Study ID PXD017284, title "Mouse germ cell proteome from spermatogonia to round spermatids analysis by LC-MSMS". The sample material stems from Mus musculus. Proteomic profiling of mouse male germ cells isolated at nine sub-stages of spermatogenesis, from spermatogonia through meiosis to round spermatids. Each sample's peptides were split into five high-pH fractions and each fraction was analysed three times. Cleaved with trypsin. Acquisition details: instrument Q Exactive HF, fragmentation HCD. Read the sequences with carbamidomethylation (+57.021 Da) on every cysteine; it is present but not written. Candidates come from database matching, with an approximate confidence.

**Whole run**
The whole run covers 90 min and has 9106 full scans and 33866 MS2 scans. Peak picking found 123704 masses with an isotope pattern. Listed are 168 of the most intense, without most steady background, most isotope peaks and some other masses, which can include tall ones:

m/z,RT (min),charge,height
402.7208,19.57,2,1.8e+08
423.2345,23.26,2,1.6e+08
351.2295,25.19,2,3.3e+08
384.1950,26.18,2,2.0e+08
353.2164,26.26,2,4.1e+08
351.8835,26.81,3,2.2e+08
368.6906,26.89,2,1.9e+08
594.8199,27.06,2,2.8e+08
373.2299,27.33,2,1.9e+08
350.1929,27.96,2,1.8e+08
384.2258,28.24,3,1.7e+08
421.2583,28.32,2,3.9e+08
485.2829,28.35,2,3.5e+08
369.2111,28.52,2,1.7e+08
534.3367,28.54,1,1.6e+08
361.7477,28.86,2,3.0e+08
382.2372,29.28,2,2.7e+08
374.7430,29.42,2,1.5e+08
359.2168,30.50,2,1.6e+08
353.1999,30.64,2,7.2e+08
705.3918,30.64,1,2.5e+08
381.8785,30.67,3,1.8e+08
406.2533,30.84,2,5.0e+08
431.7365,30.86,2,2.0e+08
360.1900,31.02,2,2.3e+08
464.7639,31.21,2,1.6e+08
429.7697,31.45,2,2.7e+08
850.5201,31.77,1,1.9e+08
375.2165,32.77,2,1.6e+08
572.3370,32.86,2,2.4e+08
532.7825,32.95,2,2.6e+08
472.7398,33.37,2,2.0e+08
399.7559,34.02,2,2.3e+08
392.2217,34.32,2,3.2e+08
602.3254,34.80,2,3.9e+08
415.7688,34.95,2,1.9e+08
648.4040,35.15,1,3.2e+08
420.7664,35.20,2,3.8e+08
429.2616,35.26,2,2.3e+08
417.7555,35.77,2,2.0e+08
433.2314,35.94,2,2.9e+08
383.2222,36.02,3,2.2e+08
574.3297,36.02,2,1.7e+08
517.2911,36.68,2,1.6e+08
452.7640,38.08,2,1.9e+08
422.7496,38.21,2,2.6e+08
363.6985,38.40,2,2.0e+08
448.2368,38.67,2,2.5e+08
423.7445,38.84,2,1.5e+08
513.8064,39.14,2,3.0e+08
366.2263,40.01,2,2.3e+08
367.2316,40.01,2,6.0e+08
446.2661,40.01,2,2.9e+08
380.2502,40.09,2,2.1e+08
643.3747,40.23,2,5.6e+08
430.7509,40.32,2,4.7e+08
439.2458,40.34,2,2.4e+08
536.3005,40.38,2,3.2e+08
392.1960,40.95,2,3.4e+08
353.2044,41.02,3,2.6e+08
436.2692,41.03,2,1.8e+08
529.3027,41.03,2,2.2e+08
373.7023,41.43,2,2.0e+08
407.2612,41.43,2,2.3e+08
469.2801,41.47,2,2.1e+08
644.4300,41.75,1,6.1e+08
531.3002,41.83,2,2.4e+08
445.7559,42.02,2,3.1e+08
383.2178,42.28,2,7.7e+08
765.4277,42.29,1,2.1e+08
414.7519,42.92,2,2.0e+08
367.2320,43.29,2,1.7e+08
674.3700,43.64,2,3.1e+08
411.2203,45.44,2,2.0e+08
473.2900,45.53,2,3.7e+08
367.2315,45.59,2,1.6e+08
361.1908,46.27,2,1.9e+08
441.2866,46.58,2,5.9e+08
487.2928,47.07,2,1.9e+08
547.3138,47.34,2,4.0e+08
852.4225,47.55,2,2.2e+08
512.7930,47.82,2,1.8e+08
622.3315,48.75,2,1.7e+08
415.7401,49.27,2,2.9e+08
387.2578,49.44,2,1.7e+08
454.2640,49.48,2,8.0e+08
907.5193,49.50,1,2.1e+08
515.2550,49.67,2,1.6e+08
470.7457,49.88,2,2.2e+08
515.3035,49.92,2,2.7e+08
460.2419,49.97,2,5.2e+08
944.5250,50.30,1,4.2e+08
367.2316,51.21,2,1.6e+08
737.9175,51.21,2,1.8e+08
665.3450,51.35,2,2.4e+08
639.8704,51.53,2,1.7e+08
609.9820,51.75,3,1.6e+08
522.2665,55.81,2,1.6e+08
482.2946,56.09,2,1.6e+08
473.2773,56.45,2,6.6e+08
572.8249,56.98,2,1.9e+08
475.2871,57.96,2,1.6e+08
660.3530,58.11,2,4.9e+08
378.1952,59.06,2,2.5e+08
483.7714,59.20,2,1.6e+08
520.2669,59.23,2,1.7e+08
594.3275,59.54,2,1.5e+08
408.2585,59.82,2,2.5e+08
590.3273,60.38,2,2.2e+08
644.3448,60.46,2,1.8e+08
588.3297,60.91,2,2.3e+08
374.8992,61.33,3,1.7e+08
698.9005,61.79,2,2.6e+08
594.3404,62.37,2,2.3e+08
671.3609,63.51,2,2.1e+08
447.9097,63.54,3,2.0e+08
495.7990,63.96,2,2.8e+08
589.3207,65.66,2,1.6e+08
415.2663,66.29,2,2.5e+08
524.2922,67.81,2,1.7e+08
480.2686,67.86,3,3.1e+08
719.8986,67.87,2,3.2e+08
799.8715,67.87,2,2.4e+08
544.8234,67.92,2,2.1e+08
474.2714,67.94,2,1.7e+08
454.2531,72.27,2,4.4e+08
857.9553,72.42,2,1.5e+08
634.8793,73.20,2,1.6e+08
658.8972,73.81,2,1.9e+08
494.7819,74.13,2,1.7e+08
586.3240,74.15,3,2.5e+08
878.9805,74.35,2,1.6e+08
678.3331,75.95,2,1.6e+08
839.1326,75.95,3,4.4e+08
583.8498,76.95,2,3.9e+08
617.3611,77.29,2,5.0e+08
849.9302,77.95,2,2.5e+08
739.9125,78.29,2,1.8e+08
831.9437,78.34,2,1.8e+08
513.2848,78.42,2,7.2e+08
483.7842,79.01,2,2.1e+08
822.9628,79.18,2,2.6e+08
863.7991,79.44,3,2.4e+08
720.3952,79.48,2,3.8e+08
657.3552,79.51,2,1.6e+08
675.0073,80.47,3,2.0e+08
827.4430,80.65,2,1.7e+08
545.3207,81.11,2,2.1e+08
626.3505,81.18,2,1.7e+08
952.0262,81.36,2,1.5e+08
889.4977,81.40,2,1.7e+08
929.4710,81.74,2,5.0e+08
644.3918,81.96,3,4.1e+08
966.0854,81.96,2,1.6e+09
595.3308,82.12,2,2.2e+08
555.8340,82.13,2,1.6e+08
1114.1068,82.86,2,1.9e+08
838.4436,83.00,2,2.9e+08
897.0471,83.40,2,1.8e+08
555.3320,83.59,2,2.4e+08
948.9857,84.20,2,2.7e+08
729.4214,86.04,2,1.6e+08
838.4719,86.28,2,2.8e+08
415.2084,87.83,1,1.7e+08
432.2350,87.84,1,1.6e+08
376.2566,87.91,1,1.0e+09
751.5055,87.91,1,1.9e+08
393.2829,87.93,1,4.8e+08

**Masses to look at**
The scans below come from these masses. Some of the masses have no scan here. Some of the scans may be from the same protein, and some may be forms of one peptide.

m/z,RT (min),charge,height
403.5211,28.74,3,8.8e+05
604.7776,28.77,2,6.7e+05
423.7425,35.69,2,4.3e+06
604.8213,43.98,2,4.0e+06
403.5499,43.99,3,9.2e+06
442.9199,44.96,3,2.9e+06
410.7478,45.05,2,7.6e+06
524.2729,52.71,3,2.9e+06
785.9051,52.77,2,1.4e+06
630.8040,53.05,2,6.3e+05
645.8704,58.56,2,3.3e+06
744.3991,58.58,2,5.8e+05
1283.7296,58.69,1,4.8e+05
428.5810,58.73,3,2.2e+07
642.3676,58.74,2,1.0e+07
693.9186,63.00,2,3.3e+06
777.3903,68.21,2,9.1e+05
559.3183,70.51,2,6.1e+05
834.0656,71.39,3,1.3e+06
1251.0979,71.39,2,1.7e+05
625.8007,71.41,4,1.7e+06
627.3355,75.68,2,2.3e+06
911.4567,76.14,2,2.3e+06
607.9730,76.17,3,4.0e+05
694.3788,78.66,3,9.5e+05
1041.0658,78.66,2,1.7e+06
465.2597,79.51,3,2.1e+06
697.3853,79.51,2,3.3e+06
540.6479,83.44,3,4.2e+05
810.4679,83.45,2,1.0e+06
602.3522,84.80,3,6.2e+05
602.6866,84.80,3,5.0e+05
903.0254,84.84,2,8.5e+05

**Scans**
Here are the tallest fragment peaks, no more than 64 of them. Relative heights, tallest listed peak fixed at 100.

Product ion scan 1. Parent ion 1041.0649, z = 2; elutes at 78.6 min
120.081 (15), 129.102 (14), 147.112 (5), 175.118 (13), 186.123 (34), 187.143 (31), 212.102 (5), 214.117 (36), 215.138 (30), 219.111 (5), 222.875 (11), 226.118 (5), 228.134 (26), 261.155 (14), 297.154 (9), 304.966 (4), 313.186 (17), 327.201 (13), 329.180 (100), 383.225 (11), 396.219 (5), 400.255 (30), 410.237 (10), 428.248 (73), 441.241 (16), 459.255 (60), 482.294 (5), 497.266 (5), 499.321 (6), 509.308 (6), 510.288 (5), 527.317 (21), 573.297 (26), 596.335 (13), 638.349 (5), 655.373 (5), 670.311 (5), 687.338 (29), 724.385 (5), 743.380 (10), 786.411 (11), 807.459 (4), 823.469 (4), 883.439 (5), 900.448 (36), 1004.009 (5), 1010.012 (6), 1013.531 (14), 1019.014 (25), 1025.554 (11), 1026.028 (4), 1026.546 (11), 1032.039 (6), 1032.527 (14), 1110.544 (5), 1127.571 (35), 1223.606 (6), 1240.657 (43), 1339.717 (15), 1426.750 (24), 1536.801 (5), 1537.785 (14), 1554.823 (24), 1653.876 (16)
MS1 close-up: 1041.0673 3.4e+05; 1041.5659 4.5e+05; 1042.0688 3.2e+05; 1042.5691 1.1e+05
Candidate: TLNVVQSVLNINVNNPTNK
Estimated confidence: 99%
Marked peaks: 147.112 = y1, 261.155 = y2, 459.255 = y4, 573.297 = y5, 687.338 = y6, 786.411 = y7, 900.448 = y8, 1013.531 = y9, 1127.571 = y10, 1240.657 = y11, 1339.717 = y12, 1426.750 = y13, 1554.823 = y14, 1653.876 = y15, 215.138 = b2, 329.180 = b3, 428.248 = b4, 527.317 = b5, 655.373 = b6, 129.102 = y1-H2O, 441.241 = y4-H2O, 670.311 = y6-NH3, 1110.544 = y10-NH3, 1536.801 = y14-H2O, 1537.785 = y14-NH3, 410.237 = b4-H2O, 509.308 = b5-H2O, 510.288 = b5-NH3, 638.349 = b6-NH3, 823.469 = b8-H2O, 187.143 = a2, 400.255 = a4, 499.321 = a5, 186.123 = internal NV-CO, 212.102 = internal NP, 214.117 = internal NV, 228.134 = internal LN, 313.186 = internal NVV, 327.201 = internal LNV

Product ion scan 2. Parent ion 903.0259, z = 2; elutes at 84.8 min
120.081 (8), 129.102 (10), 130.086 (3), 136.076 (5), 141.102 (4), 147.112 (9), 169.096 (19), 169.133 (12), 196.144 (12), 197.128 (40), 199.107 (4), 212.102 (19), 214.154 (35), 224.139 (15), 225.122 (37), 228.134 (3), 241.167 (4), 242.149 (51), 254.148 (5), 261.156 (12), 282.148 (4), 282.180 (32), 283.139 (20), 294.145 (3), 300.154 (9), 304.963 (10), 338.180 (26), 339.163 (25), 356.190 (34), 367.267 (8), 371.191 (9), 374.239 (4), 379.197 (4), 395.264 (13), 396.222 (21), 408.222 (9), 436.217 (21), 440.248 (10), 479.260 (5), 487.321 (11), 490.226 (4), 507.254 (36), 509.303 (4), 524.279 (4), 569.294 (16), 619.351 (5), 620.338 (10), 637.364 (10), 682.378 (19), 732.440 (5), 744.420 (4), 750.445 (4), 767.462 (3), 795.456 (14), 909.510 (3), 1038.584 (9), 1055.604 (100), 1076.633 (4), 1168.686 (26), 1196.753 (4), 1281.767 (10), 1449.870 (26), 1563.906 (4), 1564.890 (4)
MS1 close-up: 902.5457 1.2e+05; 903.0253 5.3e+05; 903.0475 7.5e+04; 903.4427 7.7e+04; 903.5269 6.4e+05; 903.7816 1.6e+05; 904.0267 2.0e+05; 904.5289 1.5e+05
Candidate: QLNPALIPTLQELLNK
Estimated confidence: 99%
Marked peaks: 147.112 = y1, 261.156 = y2, 374.239 = y3, 487.321 = y4, 744.420 = y6, 1055.604 = y9, 1168.686 = y10, 1281.767 = y11, 1449.870 = y13, 1563.906 = y14, 242.149 = b2, 356.190 = b3, 524.279 = b5, 637.364 = b6, 750.445 = b7, 129.102 = y1-H2O, 130.086 = y1-NH3, 1038.584 = y9-NH3, 224.139 = b2-H2O, 225.122 = b2-NH3, 338.180 = b3-H2O, 339.163 = b3-NH3, 436.217 = b4-NH3, 507.254 = b5-NH3, 619.351 = b6-H2O, 620.338 = b6-NH3, 732.440 = b7-H2O, 214.154 = a2, 141.102 = internal PA-CO, 169.096 = internal PA, 199.107 = internal PT, 212.102 = internal NP, 228.134 = internal LN, 282.180 = internal PAL, 283.139 = internal NPA, 371.191 = internal LQE, 395.264 = internal PALI, 396.222 = internal LNPA, 440.248 = internal PTLQ, 569.294 = internal PTLQE, 682.378 = internal PTLQEL

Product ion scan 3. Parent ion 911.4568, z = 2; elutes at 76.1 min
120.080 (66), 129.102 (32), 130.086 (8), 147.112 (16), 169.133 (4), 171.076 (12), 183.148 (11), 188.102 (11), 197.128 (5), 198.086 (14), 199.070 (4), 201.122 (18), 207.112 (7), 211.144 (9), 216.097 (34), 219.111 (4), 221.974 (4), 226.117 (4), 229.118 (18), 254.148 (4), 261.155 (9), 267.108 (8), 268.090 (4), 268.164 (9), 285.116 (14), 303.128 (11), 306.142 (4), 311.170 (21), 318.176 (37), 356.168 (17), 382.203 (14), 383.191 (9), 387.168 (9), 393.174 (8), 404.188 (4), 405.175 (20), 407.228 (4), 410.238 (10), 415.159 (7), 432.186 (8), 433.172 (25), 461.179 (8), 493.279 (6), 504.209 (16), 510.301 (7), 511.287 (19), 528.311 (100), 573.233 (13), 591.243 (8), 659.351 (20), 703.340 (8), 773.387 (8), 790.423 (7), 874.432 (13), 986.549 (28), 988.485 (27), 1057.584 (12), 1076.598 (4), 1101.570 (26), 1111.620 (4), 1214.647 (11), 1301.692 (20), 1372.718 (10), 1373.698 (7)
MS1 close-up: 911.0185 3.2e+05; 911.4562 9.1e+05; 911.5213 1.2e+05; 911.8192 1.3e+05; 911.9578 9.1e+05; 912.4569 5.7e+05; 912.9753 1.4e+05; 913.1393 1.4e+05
Candidate: QSSFASLLNTNMPIGNK
Estimated confidence: 99%
Marked peaks: 147.112 = y1, 261.155 = y2, 318.176 = y3, 528.311 = y5, 659.351 = y6, 773.387 = y7, 874.432 = y8, 988.485 = y9, 1101.570 = y10, 1214.647 = y11, 1301.692 = y12, 1372.718 = y13, 216.097 = b2, 303.128 = b3, 129.102 = y1-H2O, 130.086 = y1-NH3, 511.287 = y5-NH3, 198.086 = b2-H2O, 199.070 = b2-NH3, 285.116 = b3-H2O, 432.186 = b4-H2O, 433.172 = b4-NH3, 504.209 = b5-NH3, 591.243 = b6-NH3, 703.340 = b7-H2O, 188.102 = a2, 183.148 = internal PI-CO, 201.122 = internal SL, 211.144 = internal PI, 219.111 = internal FA, 268.164 = internal PIG, 306.142 = internal SFA, 393.174 = internal SSFA, 461.179 = internal NTNM, 120.080 = F immonium

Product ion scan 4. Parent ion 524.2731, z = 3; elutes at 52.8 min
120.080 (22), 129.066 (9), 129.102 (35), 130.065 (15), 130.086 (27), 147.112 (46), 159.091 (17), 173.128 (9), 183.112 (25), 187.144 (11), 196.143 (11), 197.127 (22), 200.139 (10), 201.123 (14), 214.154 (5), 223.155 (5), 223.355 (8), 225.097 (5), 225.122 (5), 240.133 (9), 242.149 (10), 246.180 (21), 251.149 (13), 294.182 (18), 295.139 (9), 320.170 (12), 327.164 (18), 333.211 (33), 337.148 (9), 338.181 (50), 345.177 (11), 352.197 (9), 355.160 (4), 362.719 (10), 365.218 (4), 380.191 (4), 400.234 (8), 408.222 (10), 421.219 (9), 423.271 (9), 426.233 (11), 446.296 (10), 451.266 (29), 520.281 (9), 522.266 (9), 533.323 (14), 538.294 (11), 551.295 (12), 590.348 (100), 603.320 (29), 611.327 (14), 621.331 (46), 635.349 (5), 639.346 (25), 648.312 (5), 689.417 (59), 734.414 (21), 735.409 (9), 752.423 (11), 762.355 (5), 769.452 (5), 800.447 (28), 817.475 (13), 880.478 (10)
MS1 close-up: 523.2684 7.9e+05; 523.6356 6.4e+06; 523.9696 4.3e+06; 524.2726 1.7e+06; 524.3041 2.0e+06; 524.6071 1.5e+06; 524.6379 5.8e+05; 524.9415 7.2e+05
Candidate: QLASHQNIQWAFK
Estimated confidence: 90%
Marked peaks: 147.112 = y1, 294.182 = y2, 365.218 = y3, 183.112 = y3++, 551.295 = y4, 242.149 = b2, 129.102 = y1-H2O, 130.086 = y1-NH3, 225.122 = b2-NH3, 648.312 = b6-NH3, 762.355 = b7-NH3, 214.154 = a2, 120.080 = F immonium, 159.091 = W immonium
Likely also present: VTHLSTLQVGSLSVK/3 at m/z 523.64, with 201.123 = b2, 246.180 = y2, 333.211 = y3, 338.181 = b3, 446.296 = y4, 451.266 = b4, 533.323 = y5, 538.294 = b5, 590.348 = y6, 639.346 = b6, 689.417 = y7, 752.423 = b7, 817.475 = y8

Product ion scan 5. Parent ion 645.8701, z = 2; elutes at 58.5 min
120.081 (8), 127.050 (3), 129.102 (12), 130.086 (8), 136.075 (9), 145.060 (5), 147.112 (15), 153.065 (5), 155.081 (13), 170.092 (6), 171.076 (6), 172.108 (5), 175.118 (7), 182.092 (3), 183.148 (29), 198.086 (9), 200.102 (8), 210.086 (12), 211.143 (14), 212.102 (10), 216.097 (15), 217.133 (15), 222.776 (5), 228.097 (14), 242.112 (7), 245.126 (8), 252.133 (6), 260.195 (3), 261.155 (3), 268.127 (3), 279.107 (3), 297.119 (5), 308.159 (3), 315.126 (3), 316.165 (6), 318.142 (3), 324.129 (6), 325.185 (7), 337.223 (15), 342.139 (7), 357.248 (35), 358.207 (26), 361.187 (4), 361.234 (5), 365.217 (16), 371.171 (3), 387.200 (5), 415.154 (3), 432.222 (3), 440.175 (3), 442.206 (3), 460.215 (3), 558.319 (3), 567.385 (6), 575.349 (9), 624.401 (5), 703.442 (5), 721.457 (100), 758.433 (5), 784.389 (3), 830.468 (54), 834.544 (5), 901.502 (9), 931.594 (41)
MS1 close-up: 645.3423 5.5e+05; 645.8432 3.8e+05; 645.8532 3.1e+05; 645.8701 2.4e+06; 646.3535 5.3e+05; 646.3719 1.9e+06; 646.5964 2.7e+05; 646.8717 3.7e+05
Candidate: GSTNPLPGPLPLK
Estimated confidence: 99%
Marked peaks: 147.112 = y1, 260.195 = y2, 357.248 = y3, 567.385 = y5, 624.401 = y6, 721.457 = y7, 361.234 = y7++, 834.544 = y8, 931.594 = y9, 145.060 = b2, 129.102 = y1-H2O, 130.086 = y1-NH3, 127.050 = b2-H2O, 228.097 = b3-H2O, 342.139 = b4-H2O, 440.175 = b5-NH3, 252.133 = internal PGP, 325.185 = internal NPL, 365.217 = internal PLPG, 575.349 = internal PLPGPL

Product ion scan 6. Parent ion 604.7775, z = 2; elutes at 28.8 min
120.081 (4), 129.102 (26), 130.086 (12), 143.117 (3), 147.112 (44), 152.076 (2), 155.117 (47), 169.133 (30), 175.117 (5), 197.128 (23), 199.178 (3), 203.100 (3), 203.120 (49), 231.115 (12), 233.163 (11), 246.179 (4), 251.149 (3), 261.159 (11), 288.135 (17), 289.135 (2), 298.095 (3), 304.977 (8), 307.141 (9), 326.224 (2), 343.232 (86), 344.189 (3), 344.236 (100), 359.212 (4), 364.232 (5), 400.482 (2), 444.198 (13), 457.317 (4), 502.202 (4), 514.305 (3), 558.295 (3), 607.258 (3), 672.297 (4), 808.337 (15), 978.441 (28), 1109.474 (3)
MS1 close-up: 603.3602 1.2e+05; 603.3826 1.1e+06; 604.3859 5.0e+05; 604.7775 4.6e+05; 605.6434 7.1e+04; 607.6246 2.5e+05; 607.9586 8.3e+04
Candidate: VMGLSNYHCK
Estimated confidence: 99%
Marked peaks: 147.112 = y1, 307.141 = y2, 444.198 = y3, 607.258 = y4, 808.337 = y6, 978.441 = y8, 1109.474 = y9, 231.115 = b2, 288.135 = b3, 129.102 = y1-H2O, 130.086 = y1-NH3, 203.120 = a2, 502.202 = internal SNYH

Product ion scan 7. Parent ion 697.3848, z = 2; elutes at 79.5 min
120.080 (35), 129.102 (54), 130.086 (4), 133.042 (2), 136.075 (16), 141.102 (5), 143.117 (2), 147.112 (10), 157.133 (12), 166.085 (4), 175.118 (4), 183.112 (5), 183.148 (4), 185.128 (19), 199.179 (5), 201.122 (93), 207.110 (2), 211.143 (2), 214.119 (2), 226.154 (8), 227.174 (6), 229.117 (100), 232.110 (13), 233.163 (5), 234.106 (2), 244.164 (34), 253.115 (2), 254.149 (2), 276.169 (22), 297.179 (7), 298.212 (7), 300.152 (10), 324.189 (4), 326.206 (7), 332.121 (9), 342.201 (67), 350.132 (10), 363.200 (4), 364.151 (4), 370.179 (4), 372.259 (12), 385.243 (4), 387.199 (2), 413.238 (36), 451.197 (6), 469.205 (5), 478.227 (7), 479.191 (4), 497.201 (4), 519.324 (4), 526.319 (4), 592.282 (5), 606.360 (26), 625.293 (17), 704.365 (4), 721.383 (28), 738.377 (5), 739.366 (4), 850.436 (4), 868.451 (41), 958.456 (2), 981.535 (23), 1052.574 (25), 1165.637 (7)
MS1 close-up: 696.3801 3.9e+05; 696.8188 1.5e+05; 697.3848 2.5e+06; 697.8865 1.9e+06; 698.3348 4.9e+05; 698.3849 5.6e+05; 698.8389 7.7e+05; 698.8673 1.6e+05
Candidate: DLLALFN[Deamidated]SFKPK
Estimated confidence: 99%
Marked peaks: 147.112 = y1, 244.164 = y2, 372.259 = y3, 519.324 = y4, 606.360 = y5, 721.383 = y6, 868.451 = y7, 981.535 = y8, 1052.574 = y9, 229.117 = b2, 342.201 = b3, 413.238 = b4, 526.319 = b5, 129.102 = y1-H2O, 130.086 = y1-NH3, 226.154 = y2-H2O, 850.436 = y7-H2O, 324.189 = b3-H2O, 201.122 = a2, 385.243 = a4, 157.133 = internal LA-CO, 185.128 = internal LA, 199.179 = internal LL-CO, 227.174 = internal LL, 276.169 = internal FK, 298.212 = internal LLA, 332.121 = internal FN[Deamidated]S-H2O, 350.132 = internal FN[Deamidated]S, 363.200 = internal SFK, 478.227 = internal N[Deamidated]SFK, 497.201 = internal FN[Deamidated]SF, 120.080 = F immonium

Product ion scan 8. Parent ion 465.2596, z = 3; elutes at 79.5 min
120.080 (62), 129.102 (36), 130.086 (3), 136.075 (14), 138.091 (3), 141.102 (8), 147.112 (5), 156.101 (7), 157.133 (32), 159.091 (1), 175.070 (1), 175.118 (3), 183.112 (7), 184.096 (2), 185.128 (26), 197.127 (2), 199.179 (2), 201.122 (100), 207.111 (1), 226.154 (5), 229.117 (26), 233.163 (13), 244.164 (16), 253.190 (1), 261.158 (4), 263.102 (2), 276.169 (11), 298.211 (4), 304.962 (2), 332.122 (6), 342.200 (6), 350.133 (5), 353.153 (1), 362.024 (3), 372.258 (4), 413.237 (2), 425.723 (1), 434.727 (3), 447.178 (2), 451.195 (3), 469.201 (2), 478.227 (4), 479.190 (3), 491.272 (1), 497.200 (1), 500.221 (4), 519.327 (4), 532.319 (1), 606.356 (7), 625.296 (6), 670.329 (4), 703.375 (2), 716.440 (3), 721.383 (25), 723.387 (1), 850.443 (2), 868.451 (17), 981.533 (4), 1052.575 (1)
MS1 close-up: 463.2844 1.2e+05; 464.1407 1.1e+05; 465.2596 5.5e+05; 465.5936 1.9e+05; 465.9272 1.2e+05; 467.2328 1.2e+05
The same neutral mass as scan 7, in a different charge state and at about the same time. The peaks in common include that scan's y2, y3, y4, y5, y6, y7, y8 and y9.
Candidate: DLLALFN[Deamidated]SFKPK
Estimated confidence: 99%
Marked peaks: 147.112 = y1, 244.164 = y2, 372.258 = y3, 519.327 = y4, 606.356 = y5, 721.383 = y6, 868.451 = y7, 434.727 = y7++, 981.533 = y8, 491.272 = y8++, 1052.575 = y9, 229.117 = b2, 342.200 = b3, 413.237 = b4, 129.102 = y1-H2O, 130.086 = y1-NH3, 226.154 = y2-H2O, 703.375 = y6-H2O, 850.443 = y7-H2O, 425.723 = y7-H2O++, 201.122 = a2, 157.133 = internal LA-CO, 185.128 = internal LA, 233.163 = internal LF-CO, 261.158 = internal LF, 263.102 = internal FN[Deamidated], 276.169 = internal FK, 298.211 = internal LLA, 332.122 = internal FN[Deamidated]S-H2O, 350.133 = internal FN[Deamidated]S, 478.227 = internal N[Deamidated]SFK, 497.200 = internal FN[Deamidated]SF, 120.080 = F immonium

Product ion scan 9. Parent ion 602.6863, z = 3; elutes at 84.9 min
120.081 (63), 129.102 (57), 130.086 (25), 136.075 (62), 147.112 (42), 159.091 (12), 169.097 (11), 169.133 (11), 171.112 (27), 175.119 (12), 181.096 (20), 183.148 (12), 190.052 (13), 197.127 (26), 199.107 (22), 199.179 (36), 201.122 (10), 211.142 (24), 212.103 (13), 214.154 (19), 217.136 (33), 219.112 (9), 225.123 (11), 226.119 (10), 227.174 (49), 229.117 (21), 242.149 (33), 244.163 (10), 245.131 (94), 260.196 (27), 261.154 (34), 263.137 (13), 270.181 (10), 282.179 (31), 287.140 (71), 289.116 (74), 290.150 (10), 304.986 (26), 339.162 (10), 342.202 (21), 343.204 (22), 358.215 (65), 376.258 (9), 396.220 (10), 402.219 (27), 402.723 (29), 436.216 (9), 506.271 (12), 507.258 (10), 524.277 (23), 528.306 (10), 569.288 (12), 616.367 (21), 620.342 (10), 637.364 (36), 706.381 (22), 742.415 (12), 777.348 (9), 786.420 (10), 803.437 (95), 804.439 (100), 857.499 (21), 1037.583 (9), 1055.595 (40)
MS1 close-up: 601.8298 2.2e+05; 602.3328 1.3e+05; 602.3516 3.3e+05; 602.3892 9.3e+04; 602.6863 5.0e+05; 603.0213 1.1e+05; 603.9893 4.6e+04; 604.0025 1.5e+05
Candidate: QLNPALIPTLQELLNK at M+1
Estimated confidence: 99%
Marked peaks: 147.112 = y1, 261.154 = y2, 244.163 = y4++, 616.367 = y5, 857.499 = y7, 1055.595 = y9, 528.306 = y9++, 242.149 = b2, 524.277 = b5, 637.364 = b6, 129.102 = y1-H2O, 130.086 = y1-NH3, 1037.583 = y9-H2O, 225.123 = b2-NH3, 339.162 = b3-NH3, 436.216 = b4-NH3, 506.271 = b5-H2O, 507.258 = b5-NH3, 620.342 = b6-NH3, 214.154 = a2, 282.179 = internal PAL, 396.220 = internal LNPA, 569.288 = internal PTLQE

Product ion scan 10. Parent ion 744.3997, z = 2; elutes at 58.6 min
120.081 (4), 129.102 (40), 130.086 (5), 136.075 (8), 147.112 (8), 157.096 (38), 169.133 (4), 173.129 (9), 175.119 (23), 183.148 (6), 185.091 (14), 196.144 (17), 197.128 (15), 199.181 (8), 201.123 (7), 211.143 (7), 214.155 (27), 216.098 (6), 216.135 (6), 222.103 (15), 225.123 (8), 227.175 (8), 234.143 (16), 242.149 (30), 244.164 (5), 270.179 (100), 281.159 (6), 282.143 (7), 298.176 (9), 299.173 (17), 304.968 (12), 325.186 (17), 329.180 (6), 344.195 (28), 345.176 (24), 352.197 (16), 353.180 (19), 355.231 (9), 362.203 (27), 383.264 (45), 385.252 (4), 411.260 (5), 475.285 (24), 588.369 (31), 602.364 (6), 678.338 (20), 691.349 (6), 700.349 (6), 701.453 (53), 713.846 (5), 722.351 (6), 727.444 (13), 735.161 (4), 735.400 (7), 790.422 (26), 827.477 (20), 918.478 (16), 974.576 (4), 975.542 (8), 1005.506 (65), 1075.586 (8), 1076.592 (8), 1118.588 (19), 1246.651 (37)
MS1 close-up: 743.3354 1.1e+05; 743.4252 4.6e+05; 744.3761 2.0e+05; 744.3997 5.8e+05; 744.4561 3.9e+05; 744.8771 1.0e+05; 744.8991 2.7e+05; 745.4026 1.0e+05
Candidate: QLGAISQGMSVQLR
Estimated confidence: 99%
Marked peaks: 175.119 = y1, 602.364 = y5, 790.422 = y7, 918.478 = y8, 1005.506 = y9, 1118.588 = y10, 1246.651 = y12, 242.149 = b2, 299.173 = b3, 225.123 = b2-NH3, 281.159 = b3-H2O, 282.143 = b3-NH3, 352.197 = b4-H2O, 353.180 = b4-NH3, 214.155 = a2, 735.400 = prec-H2O++, 329.180 = internal ISQ, 355.231 = internal LGAI

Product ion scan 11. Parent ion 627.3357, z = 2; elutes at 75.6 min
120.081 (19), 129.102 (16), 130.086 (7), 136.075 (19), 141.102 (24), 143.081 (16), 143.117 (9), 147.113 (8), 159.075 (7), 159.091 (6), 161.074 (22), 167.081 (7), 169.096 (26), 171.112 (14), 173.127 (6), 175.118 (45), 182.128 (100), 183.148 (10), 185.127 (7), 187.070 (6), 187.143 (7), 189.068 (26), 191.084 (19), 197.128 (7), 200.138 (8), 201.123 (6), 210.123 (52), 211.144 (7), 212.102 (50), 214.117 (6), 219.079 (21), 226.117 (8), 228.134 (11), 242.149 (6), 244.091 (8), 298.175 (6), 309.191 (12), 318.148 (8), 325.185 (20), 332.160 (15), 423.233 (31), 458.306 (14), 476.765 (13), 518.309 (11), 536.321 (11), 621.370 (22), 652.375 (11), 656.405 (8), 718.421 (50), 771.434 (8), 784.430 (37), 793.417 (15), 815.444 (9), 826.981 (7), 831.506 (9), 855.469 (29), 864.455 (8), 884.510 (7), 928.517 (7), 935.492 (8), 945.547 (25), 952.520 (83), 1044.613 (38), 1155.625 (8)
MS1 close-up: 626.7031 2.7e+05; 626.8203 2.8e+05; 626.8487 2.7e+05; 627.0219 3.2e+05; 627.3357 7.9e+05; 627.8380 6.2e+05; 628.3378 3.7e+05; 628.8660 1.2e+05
Candidate: GMLPAYYGILR
Estimated confidence: 99%
Marked peaks: 175.118 = y1, 458.306 = y4, 621.370 = y5, 784.430 = y6, 855.469 = y7, 952.520 = y8, 476.765 = y8++, 189.068 = b2, 935.492 = y8-NH3, 161.074 = a2, 332.160 = internal PAY, 136.075 = Y immonium

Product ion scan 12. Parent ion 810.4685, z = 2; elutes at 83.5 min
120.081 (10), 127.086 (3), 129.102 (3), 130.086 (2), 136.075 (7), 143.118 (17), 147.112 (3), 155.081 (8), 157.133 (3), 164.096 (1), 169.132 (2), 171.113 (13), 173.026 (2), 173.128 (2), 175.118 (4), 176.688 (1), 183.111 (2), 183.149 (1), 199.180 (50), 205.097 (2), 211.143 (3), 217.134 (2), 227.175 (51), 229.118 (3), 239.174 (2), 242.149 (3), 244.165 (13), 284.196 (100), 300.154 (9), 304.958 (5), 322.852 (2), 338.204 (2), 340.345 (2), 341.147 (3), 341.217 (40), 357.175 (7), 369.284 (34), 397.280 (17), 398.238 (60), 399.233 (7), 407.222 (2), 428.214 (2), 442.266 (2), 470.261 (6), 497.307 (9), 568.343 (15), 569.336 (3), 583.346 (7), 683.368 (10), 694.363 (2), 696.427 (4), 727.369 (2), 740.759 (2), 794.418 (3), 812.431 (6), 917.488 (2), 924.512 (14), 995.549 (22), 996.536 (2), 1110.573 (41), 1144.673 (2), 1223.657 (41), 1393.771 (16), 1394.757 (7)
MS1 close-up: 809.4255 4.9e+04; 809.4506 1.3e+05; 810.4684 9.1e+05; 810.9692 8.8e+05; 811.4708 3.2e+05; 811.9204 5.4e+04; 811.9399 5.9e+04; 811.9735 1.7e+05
Candidate: ILGIIDAIQDAVGPPK
Estimated confidence: 99%
Marked peaks: 147.112 = y1, 244.165 = y2, 341.217 = y3, 398.238 = y4, 497.307 = y5, 568.343 = y6, 683.368 = y7, 924.512 = y9, 995.549 = y10, 1110.573 = y11, 1223.657 = y12, 1393.771 = y14, 227.175 = b2, 284.196 = b3, 397.280 = b4, 696.427 = b7, 129.102 = y1-H2O, 130.086 = y1-NH3, 199.180 = a2, 369.284 = a4, 127.086 = internal GP-CO, 143.118 = internal LG-CO, 155.081 = internal GP, 171.113 = internal LG, 229.118 = internal ID, 242.149 = internal IQ, 300.154 = internal IDA, 357.175 = internal IQD, 428.214 = internal DAIQ

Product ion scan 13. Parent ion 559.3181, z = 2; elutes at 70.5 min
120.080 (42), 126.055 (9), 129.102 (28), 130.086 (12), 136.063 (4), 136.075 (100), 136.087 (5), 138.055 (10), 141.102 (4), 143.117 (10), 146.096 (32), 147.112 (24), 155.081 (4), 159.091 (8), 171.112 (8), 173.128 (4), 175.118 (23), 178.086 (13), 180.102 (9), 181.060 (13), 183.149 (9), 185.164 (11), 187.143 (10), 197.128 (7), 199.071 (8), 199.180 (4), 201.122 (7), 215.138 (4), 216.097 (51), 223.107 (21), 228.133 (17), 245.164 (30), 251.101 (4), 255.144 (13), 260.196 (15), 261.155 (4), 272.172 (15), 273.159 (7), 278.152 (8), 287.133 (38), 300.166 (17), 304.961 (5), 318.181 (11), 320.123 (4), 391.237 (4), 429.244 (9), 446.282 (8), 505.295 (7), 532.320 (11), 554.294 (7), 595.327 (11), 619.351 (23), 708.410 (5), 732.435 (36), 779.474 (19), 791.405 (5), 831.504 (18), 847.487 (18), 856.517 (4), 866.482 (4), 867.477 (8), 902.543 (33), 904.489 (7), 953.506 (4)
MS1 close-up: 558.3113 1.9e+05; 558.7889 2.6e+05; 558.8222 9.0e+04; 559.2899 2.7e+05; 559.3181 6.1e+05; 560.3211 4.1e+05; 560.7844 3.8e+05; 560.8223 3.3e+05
Candidate: SQAVLSFLPR
Estimated confidence: 99%
Marked peaks: 175.118 = y1, 272.172 = y2, 532.320 = y4, 619.351 = y5, 732.435 = y6, 831.504 = y7, 902.543 = y8, 216.097 = b2, 287.133 = b3, 255.144 = y2-NH3, 199.071 = b2-NH3, 120.080 = F immonium

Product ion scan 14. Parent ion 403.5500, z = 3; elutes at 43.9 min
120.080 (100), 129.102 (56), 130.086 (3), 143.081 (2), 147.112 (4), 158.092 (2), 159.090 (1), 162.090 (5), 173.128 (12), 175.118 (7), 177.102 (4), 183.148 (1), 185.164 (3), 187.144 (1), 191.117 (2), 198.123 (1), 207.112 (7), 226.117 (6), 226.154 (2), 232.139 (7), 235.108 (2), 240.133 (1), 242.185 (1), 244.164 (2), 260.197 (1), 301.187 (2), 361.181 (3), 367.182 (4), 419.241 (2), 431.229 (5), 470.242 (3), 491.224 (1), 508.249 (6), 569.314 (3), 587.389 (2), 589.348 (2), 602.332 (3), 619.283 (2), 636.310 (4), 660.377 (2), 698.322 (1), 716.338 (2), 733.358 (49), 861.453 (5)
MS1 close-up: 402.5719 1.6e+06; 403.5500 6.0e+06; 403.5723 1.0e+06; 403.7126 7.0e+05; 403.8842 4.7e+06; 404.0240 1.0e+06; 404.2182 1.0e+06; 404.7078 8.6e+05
Candidate: FSIKPQFEGR
Estimated confidence: 99%
Marked peaks: 175.118 = y1, 232.139 = y2, 361.181 = y3, 508.249 = y4, 636.310 = y5, 733.358 = y6, 367.182 = y6++, 861.453 = y7, 431.229 = y7++, 235.108 = b2, 158.092 = y1-NH3, 491.224 = y4-NH3, 619.283 = y5-NH3, 716.338 = y6-NH3, 207.112 = a2, 198.123 = internal PQ-CO, 226.117 = internal PQ, 226.154 = internal KP, 242.185 = internal IK, 120.080 = F immonium

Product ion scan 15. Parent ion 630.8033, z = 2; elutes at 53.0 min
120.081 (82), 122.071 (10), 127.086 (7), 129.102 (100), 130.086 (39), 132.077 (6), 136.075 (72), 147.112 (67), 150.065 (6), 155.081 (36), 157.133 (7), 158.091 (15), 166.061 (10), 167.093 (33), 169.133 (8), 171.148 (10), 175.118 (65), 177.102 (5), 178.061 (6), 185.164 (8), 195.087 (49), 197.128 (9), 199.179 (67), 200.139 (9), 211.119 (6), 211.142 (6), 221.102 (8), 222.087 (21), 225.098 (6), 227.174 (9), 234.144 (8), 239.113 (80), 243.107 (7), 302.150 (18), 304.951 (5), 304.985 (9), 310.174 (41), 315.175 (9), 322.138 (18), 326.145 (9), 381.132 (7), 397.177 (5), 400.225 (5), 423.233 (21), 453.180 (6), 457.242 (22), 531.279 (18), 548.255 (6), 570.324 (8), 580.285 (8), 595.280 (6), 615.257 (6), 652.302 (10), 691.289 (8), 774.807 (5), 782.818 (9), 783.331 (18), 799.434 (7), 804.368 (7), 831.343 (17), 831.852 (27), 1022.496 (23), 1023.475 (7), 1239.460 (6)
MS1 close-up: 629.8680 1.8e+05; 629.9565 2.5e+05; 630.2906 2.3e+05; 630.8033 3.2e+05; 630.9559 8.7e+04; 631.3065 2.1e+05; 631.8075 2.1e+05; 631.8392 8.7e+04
Candidate: THSAYMLFYK
Estimated confidence: 99%
Marked peaks: 147.112 = y1, 310.174 = y2, 457.242 = y3, 570.324 = y4, 1022.496 = y8, 580.285 = y9++, 239.113 = b2, 326.145 = b3, 397.177 = b4, 691.289 = b6, 804.368 = b7, 129.102 = y1-H2O, 130.086 = y1-NH3, 221.102 = b2-H2O, 211.119 = a2, 322.138 = internal SAY, 453.180 = internal SAYM, 120.081 = F immonium, 136.075 = Y immonium

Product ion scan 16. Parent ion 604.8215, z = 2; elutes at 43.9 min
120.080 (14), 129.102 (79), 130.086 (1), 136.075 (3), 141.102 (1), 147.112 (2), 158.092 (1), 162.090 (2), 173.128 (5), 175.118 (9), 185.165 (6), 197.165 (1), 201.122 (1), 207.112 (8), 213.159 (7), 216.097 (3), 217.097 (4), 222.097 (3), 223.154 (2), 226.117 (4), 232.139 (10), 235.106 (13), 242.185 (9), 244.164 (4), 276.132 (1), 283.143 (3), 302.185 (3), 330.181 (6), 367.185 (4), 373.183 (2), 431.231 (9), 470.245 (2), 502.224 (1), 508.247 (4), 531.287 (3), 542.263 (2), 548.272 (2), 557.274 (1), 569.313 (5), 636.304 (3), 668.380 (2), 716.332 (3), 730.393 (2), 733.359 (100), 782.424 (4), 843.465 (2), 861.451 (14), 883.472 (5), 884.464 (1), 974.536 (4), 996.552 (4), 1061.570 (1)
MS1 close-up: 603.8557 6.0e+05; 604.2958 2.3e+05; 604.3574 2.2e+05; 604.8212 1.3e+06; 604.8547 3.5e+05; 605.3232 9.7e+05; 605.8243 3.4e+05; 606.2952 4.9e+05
Same neutral mass as scan 14, at another charge and at about the same time. The peaks in common include scan 14's y1, y2, y4, y5, y6, y6++, y7 and y7++.
Candidate: FSIKPQFEGR
Estimated confidence: 99%
Marked peaks: 175.118 = y1, 232.139 = y2, 508.247 = y4, 636.304 = y5, 733.359 = y6, 367.185 = y6++, 861.451 = y7, 431.231 = y7++, 974.536 = y8, 1061.570 = y9, 531.287 = y9++, 235.106 = b2, 158.092 = y1-NH3, 716.332 = y6-NH3, 217.097 = b2-H2O, 330.181 = b3-H2O, 207.112 = a2, 173.128 = internal SI-CO, 201.122 = internal SI, 226.117 = internal PQ, 242.185 = internal IK, 276.132 = internal QF, 373.183 = internal PQF, 502.224 = internal PQFE, 120.080 = F immonium

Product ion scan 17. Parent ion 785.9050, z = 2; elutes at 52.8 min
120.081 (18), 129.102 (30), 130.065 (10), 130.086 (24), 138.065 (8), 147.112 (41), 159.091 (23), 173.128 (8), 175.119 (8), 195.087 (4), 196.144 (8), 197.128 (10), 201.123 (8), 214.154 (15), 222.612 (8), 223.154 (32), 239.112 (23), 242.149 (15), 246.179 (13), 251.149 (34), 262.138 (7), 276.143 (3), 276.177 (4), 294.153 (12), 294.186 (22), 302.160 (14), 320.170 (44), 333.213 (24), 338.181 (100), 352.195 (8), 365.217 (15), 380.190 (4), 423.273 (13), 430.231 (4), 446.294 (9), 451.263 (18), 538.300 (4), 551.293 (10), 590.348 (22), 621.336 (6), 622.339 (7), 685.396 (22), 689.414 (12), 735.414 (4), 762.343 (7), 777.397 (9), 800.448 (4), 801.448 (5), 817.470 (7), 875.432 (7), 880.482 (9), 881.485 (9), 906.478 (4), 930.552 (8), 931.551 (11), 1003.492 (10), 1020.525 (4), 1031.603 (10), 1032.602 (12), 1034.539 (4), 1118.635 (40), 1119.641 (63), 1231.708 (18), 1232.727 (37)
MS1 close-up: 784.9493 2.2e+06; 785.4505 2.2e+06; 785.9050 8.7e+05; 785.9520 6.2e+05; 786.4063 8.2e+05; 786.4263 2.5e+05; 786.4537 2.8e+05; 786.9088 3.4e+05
The same neutral mass as scan 4, at another charge and at about the same time. The peaks in common include that scan's b2, y1, y3 and y4.
Candidate: QLASHQNIQWAFK
Estimated confidence: 99%
Marked peaks: 147.112 = y1, 365.217 = y3, 551.293 = y4, 906.478 = y7, 1034.539 = y8, 242.149 = b2, 1020.525 = b9, 129.102 = y1-H2O, 130.086 = y1-NH3, 762.343 = b7-NH3, 875.432 = b8-NH3, 1003.492 = b9-NH3, 214.154 = a2, 777.397 = prec-NH3++, 120.081 = F immonium, 159.091 = W immonium
Likely also present: VTHLSTLQVGSLSVK/2 at m/z 784.95, with 201.123 = b2, 246.179 = y2, 333.213 = y3, 338.181 = b3, 446.294 = y4, 451.263 = b4, 538.300 = b5, 590.348 = y6, 689.414 = y7, 817.470 = y8, 880.482 = b8, 930.552 = y9, 1031.603 = y10, 1118.635 = y11

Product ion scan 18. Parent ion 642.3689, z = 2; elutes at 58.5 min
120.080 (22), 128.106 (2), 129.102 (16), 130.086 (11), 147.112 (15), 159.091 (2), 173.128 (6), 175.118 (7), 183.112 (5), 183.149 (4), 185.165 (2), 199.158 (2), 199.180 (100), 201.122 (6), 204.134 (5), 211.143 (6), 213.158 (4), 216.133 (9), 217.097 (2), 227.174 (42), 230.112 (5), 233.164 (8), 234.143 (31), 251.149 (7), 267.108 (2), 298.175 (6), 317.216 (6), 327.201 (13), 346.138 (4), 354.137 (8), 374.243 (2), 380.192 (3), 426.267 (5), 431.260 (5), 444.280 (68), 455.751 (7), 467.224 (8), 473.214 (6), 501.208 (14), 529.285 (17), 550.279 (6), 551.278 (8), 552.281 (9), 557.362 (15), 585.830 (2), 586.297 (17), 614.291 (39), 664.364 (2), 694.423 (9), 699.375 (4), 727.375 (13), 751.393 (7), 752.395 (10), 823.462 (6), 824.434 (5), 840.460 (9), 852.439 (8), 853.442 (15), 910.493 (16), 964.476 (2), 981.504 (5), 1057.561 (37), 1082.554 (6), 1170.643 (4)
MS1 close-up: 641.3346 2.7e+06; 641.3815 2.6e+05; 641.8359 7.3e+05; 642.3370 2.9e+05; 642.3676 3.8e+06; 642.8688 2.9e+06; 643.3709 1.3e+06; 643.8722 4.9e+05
Candidate: IIFSEHLPLSK
Estimated confidence: 99%
Marked peaks: 147.112 = y1, 234.143 = y2, 444.280 = y4, 557.362 = y5, 694.423 = y6, 823.462 = y7, 910.493 = y8, 455.751 = y8++, 1057.561 = y9, 529.285 = y9++, 1170.643 = y10, 585.830 = y10++, 227.174 = b2, 374.243 = b3, 727.375 = b6, 840.460 = b7, 129.102 = y1-H2O, 130.086 = y1-NH3, 216.133 = y2-H2O, 426.267 = y4-H2O, 199.180 = a2, 699.375 = a6, 173.128 = internal LS-CO, 183.112 = internal LS-H2O, 183.149 = internal LP-CO, 201.122 = internal LS, 211.143 = internal LP, 251.149 = internal HL, 267.108 = internal EH, 298.175 = internal PLS, 354.137 = internal SEH, 380.192 = internal EHL, 467.224 = internal SEHL, 501.208 = internal FSEH, 120.080 = F immonium

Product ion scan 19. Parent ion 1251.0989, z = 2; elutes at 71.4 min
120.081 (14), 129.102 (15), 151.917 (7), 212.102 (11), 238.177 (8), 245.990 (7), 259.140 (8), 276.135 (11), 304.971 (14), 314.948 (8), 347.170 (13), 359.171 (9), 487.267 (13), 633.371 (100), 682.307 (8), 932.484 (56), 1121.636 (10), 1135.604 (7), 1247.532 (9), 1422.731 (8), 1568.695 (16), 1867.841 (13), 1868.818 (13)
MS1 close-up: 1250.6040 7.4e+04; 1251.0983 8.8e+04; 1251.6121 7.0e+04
Candidate: FQAMYTSHLFNLDPSDPNFKK at M+1
Estimated confidence: 60%
Marked peaks: 633.371 = y5, 932.484 = y8, 276.135 = b2, 347.170 = b3, 1568.695 = b13, 1867.841 = b16, 129.102 = y1-H2O, 212.102 = internal PN, 359.171 = internal PNF, 487.267 = internal PNFK, 120.081 = F immonium

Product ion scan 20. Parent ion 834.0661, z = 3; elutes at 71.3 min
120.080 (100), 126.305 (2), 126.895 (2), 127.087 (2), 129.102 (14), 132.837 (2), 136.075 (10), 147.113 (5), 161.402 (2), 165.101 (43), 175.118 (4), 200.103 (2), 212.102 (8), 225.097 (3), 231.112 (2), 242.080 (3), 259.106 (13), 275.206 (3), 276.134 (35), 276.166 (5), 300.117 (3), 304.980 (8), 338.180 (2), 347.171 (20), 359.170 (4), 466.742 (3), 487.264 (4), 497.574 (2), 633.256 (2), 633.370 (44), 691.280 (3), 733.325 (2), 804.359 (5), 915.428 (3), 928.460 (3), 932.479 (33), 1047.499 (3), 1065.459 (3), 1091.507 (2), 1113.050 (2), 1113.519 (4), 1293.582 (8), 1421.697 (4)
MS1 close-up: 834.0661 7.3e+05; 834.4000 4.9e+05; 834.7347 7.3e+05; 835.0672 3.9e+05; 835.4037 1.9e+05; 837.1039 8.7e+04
Candidate: FQAMYTSHLFNLDPSDPNFKK
Estimated confidence: 90%
Marked peaks: 147.113 = y1, 275.206 = y2, 633.370 = y5, 932.479 = y8, 466.742 = y8++, 1047.499 = y9, 1421.697 = y12, 1113.050 = y19++, 276.134 = b2, 347.171 = b3, 1113.519 = b19++, 129.102 = y1-H2O, 259.106 = b2-NH3, 200.103 = internal QA, 212.102 = internal PN, 225.097 = internal SH, 300.117 = internal DPS, 338.180 = internal SHL, 359.170 = internal PNF, 487.264 = internal PNFK, 120.080 = F immonium, 136.075 = Y immonium

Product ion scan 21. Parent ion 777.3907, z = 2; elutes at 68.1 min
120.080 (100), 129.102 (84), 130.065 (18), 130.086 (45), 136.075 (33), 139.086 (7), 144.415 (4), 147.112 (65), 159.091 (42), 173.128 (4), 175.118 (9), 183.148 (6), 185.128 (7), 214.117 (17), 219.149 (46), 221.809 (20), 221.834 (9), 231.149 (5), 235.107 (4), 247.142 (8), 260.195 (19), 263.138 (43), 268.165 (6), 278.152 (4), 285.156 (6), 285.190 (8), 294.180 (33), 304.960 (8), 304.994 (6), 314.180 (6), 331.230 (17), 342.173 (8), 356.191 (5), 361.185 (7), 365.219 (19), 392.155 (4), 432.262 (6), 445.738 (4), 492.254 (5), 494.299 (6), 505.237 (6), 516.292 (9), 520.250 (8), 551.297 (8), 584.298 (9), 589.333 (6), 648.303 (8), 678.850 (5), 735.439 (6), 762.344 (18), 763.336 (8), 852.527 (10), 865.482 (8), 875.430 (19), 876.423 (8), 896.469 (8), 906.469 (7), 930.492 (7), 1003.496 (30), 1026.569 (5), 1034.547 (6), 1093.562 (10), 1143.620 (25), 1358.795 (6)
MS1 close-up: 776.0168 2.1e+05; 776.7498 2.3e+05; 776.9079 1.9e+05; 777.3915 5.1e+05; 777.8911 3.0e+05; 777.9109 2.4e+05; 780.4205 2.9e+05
Against scan 17, the neutral mass is about 17.03 Da lighter. The peaks in common include that scan's y1, y3, y4, y7 and y8. Moved by the same mass: that scan's b9 to 1003.496.
Candidate: [Gln->pyro-Glu]-QLASHQNIQWAFK
Estimated confidence: 99%
Marked peaks: 147.112 = y1, 294.180 = y2, 365.219 = y3, 551.297 = y4, 906.469 = y7, 1034.547 = y8, 520.250 = b5, 648.303 = b6, 762.344 = b7, 875.430 = b8, 1003.496 = b9, 129.102 = y1-H2O, 130.086 = y1-NH3, 278.152 = b3-H2O, 268.165 = a3, 492.254 = a5, 185.128 = internal LA, 356.191 = internal QNI, 120.080 = F immonium, 159.091 = W immonium

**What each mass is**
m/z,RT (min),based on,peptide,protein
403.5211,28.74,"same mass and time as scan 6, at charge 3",VMGLSNYHCK,Vcpip1
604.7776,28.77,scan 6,VMGLSNYHCK,Vcpip1
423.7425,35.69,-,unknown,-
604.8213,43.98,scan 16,FSIKPQFEGR,Nol8
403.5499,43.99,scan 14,FSIKPQFEGR,Nol8
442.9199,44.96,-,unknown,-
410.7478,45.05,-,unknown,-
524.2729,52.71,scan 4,QLASHQNIQWAFK,Usp34
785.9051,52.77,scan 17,QLASHQNIQWAFK,Usp34
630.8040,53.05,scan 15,THSAYMLFYK,Usp34
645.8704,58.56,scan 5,GSTNPLPGPLPLK,Nol8
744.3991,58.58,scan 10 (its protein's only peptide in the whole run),QLGAISQGMSVQLR,Ncor2 (rests on one peptide)
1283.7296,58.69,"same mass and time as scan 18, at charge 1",IIFSEHLPLSK,Dis3
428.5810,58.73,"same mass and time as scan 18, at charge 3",IIFSEHLPLSK,Dis3
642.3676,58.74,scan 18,IIFSEHLPLSK,Dis3
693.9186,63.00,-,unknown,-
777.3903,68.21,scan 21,[Gln->pyro-Glu]-QLASHQNIQWAFK,Usp34
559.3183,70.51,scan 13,SQAVLSFLPR,Dis3
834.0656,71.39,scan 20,FQAMYTSHLFNLDPSDPNFKK,Esf1
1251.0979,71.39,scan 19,FQAMYTSHLFNLDPSDPNFKK at M+1 (uncertain),"Esf1, if the peptide is right"
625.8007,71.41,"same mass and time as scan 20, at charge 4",FQAMYTSHLFNLDPSDPNFKK,Esf1
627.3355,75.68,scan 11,GMLPAYYGILR,Usp34
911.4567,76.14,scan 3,QSSFASLLNTNMPIGNK,Usp34
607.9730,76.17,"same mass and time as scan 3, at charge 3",QSSFASLLNTNMPIGNK,Usp34
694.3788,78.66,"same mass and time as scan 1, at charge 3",TLNVVQSVLNINVNNPTNK,Nol8
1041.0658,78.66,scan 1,TLNVVQSVLNINVNNPTNK,Nol8
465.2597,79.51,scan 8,DLLALFN[Deamidated]SFKPK,Esf1
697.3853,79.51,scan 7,DLLALFN[Deamidated]SFKPK,Esf1
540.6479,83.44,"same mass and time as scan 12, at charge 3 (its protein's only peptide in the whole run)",ILGIIDAIQDAVGPPK,Cblb (rests on one peptide)
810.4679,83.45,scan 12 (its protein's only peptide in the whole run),ILGIIDAIQDAVGPPK,Cblb (rests on one peptide)
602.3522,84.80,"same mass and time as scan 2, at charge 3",QLNPALIPTLQELLNK,Usp34
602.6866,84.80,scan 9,QLNPALIPTLQELLNK at M+1,Usp34
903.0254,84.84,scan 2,QLNPALIPTLQELLNK,Usp34

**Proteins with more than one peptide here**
- Scans 1, 5, 14 and 16: 3 peptides of Nucleolar protein 8 (Nol8, Q3UHX0). These scans cover residues 646-658, 834-843 and 896-914 of its 1147 residues.
- Scans 2, 3, 4, 9, 11, 15, 17 and 21: 5 peptides of Ubiquitin carboxyl-terminal hydrolase 34 (Usp34, Q6ZQ93). These scans cover residues 485-501, 2265-2274, 2886-2896, 2908-2920 and 3344-3359 of its 3582 residues.
- Scans 7, 8 and 20: 2 peptides of ESF1 homolog (Esf1, Q3V1V3). These scans cover residues 358-369 and 756-776 of its 845 residues. Scan 19 may belong here too.
- Scans 13 and 18: 2 peptides of Exosome complex exonuclease RRP44 (Dis3, Q9CSH3). These scans cover residues 226-236 and 445-454 of its 958 residues.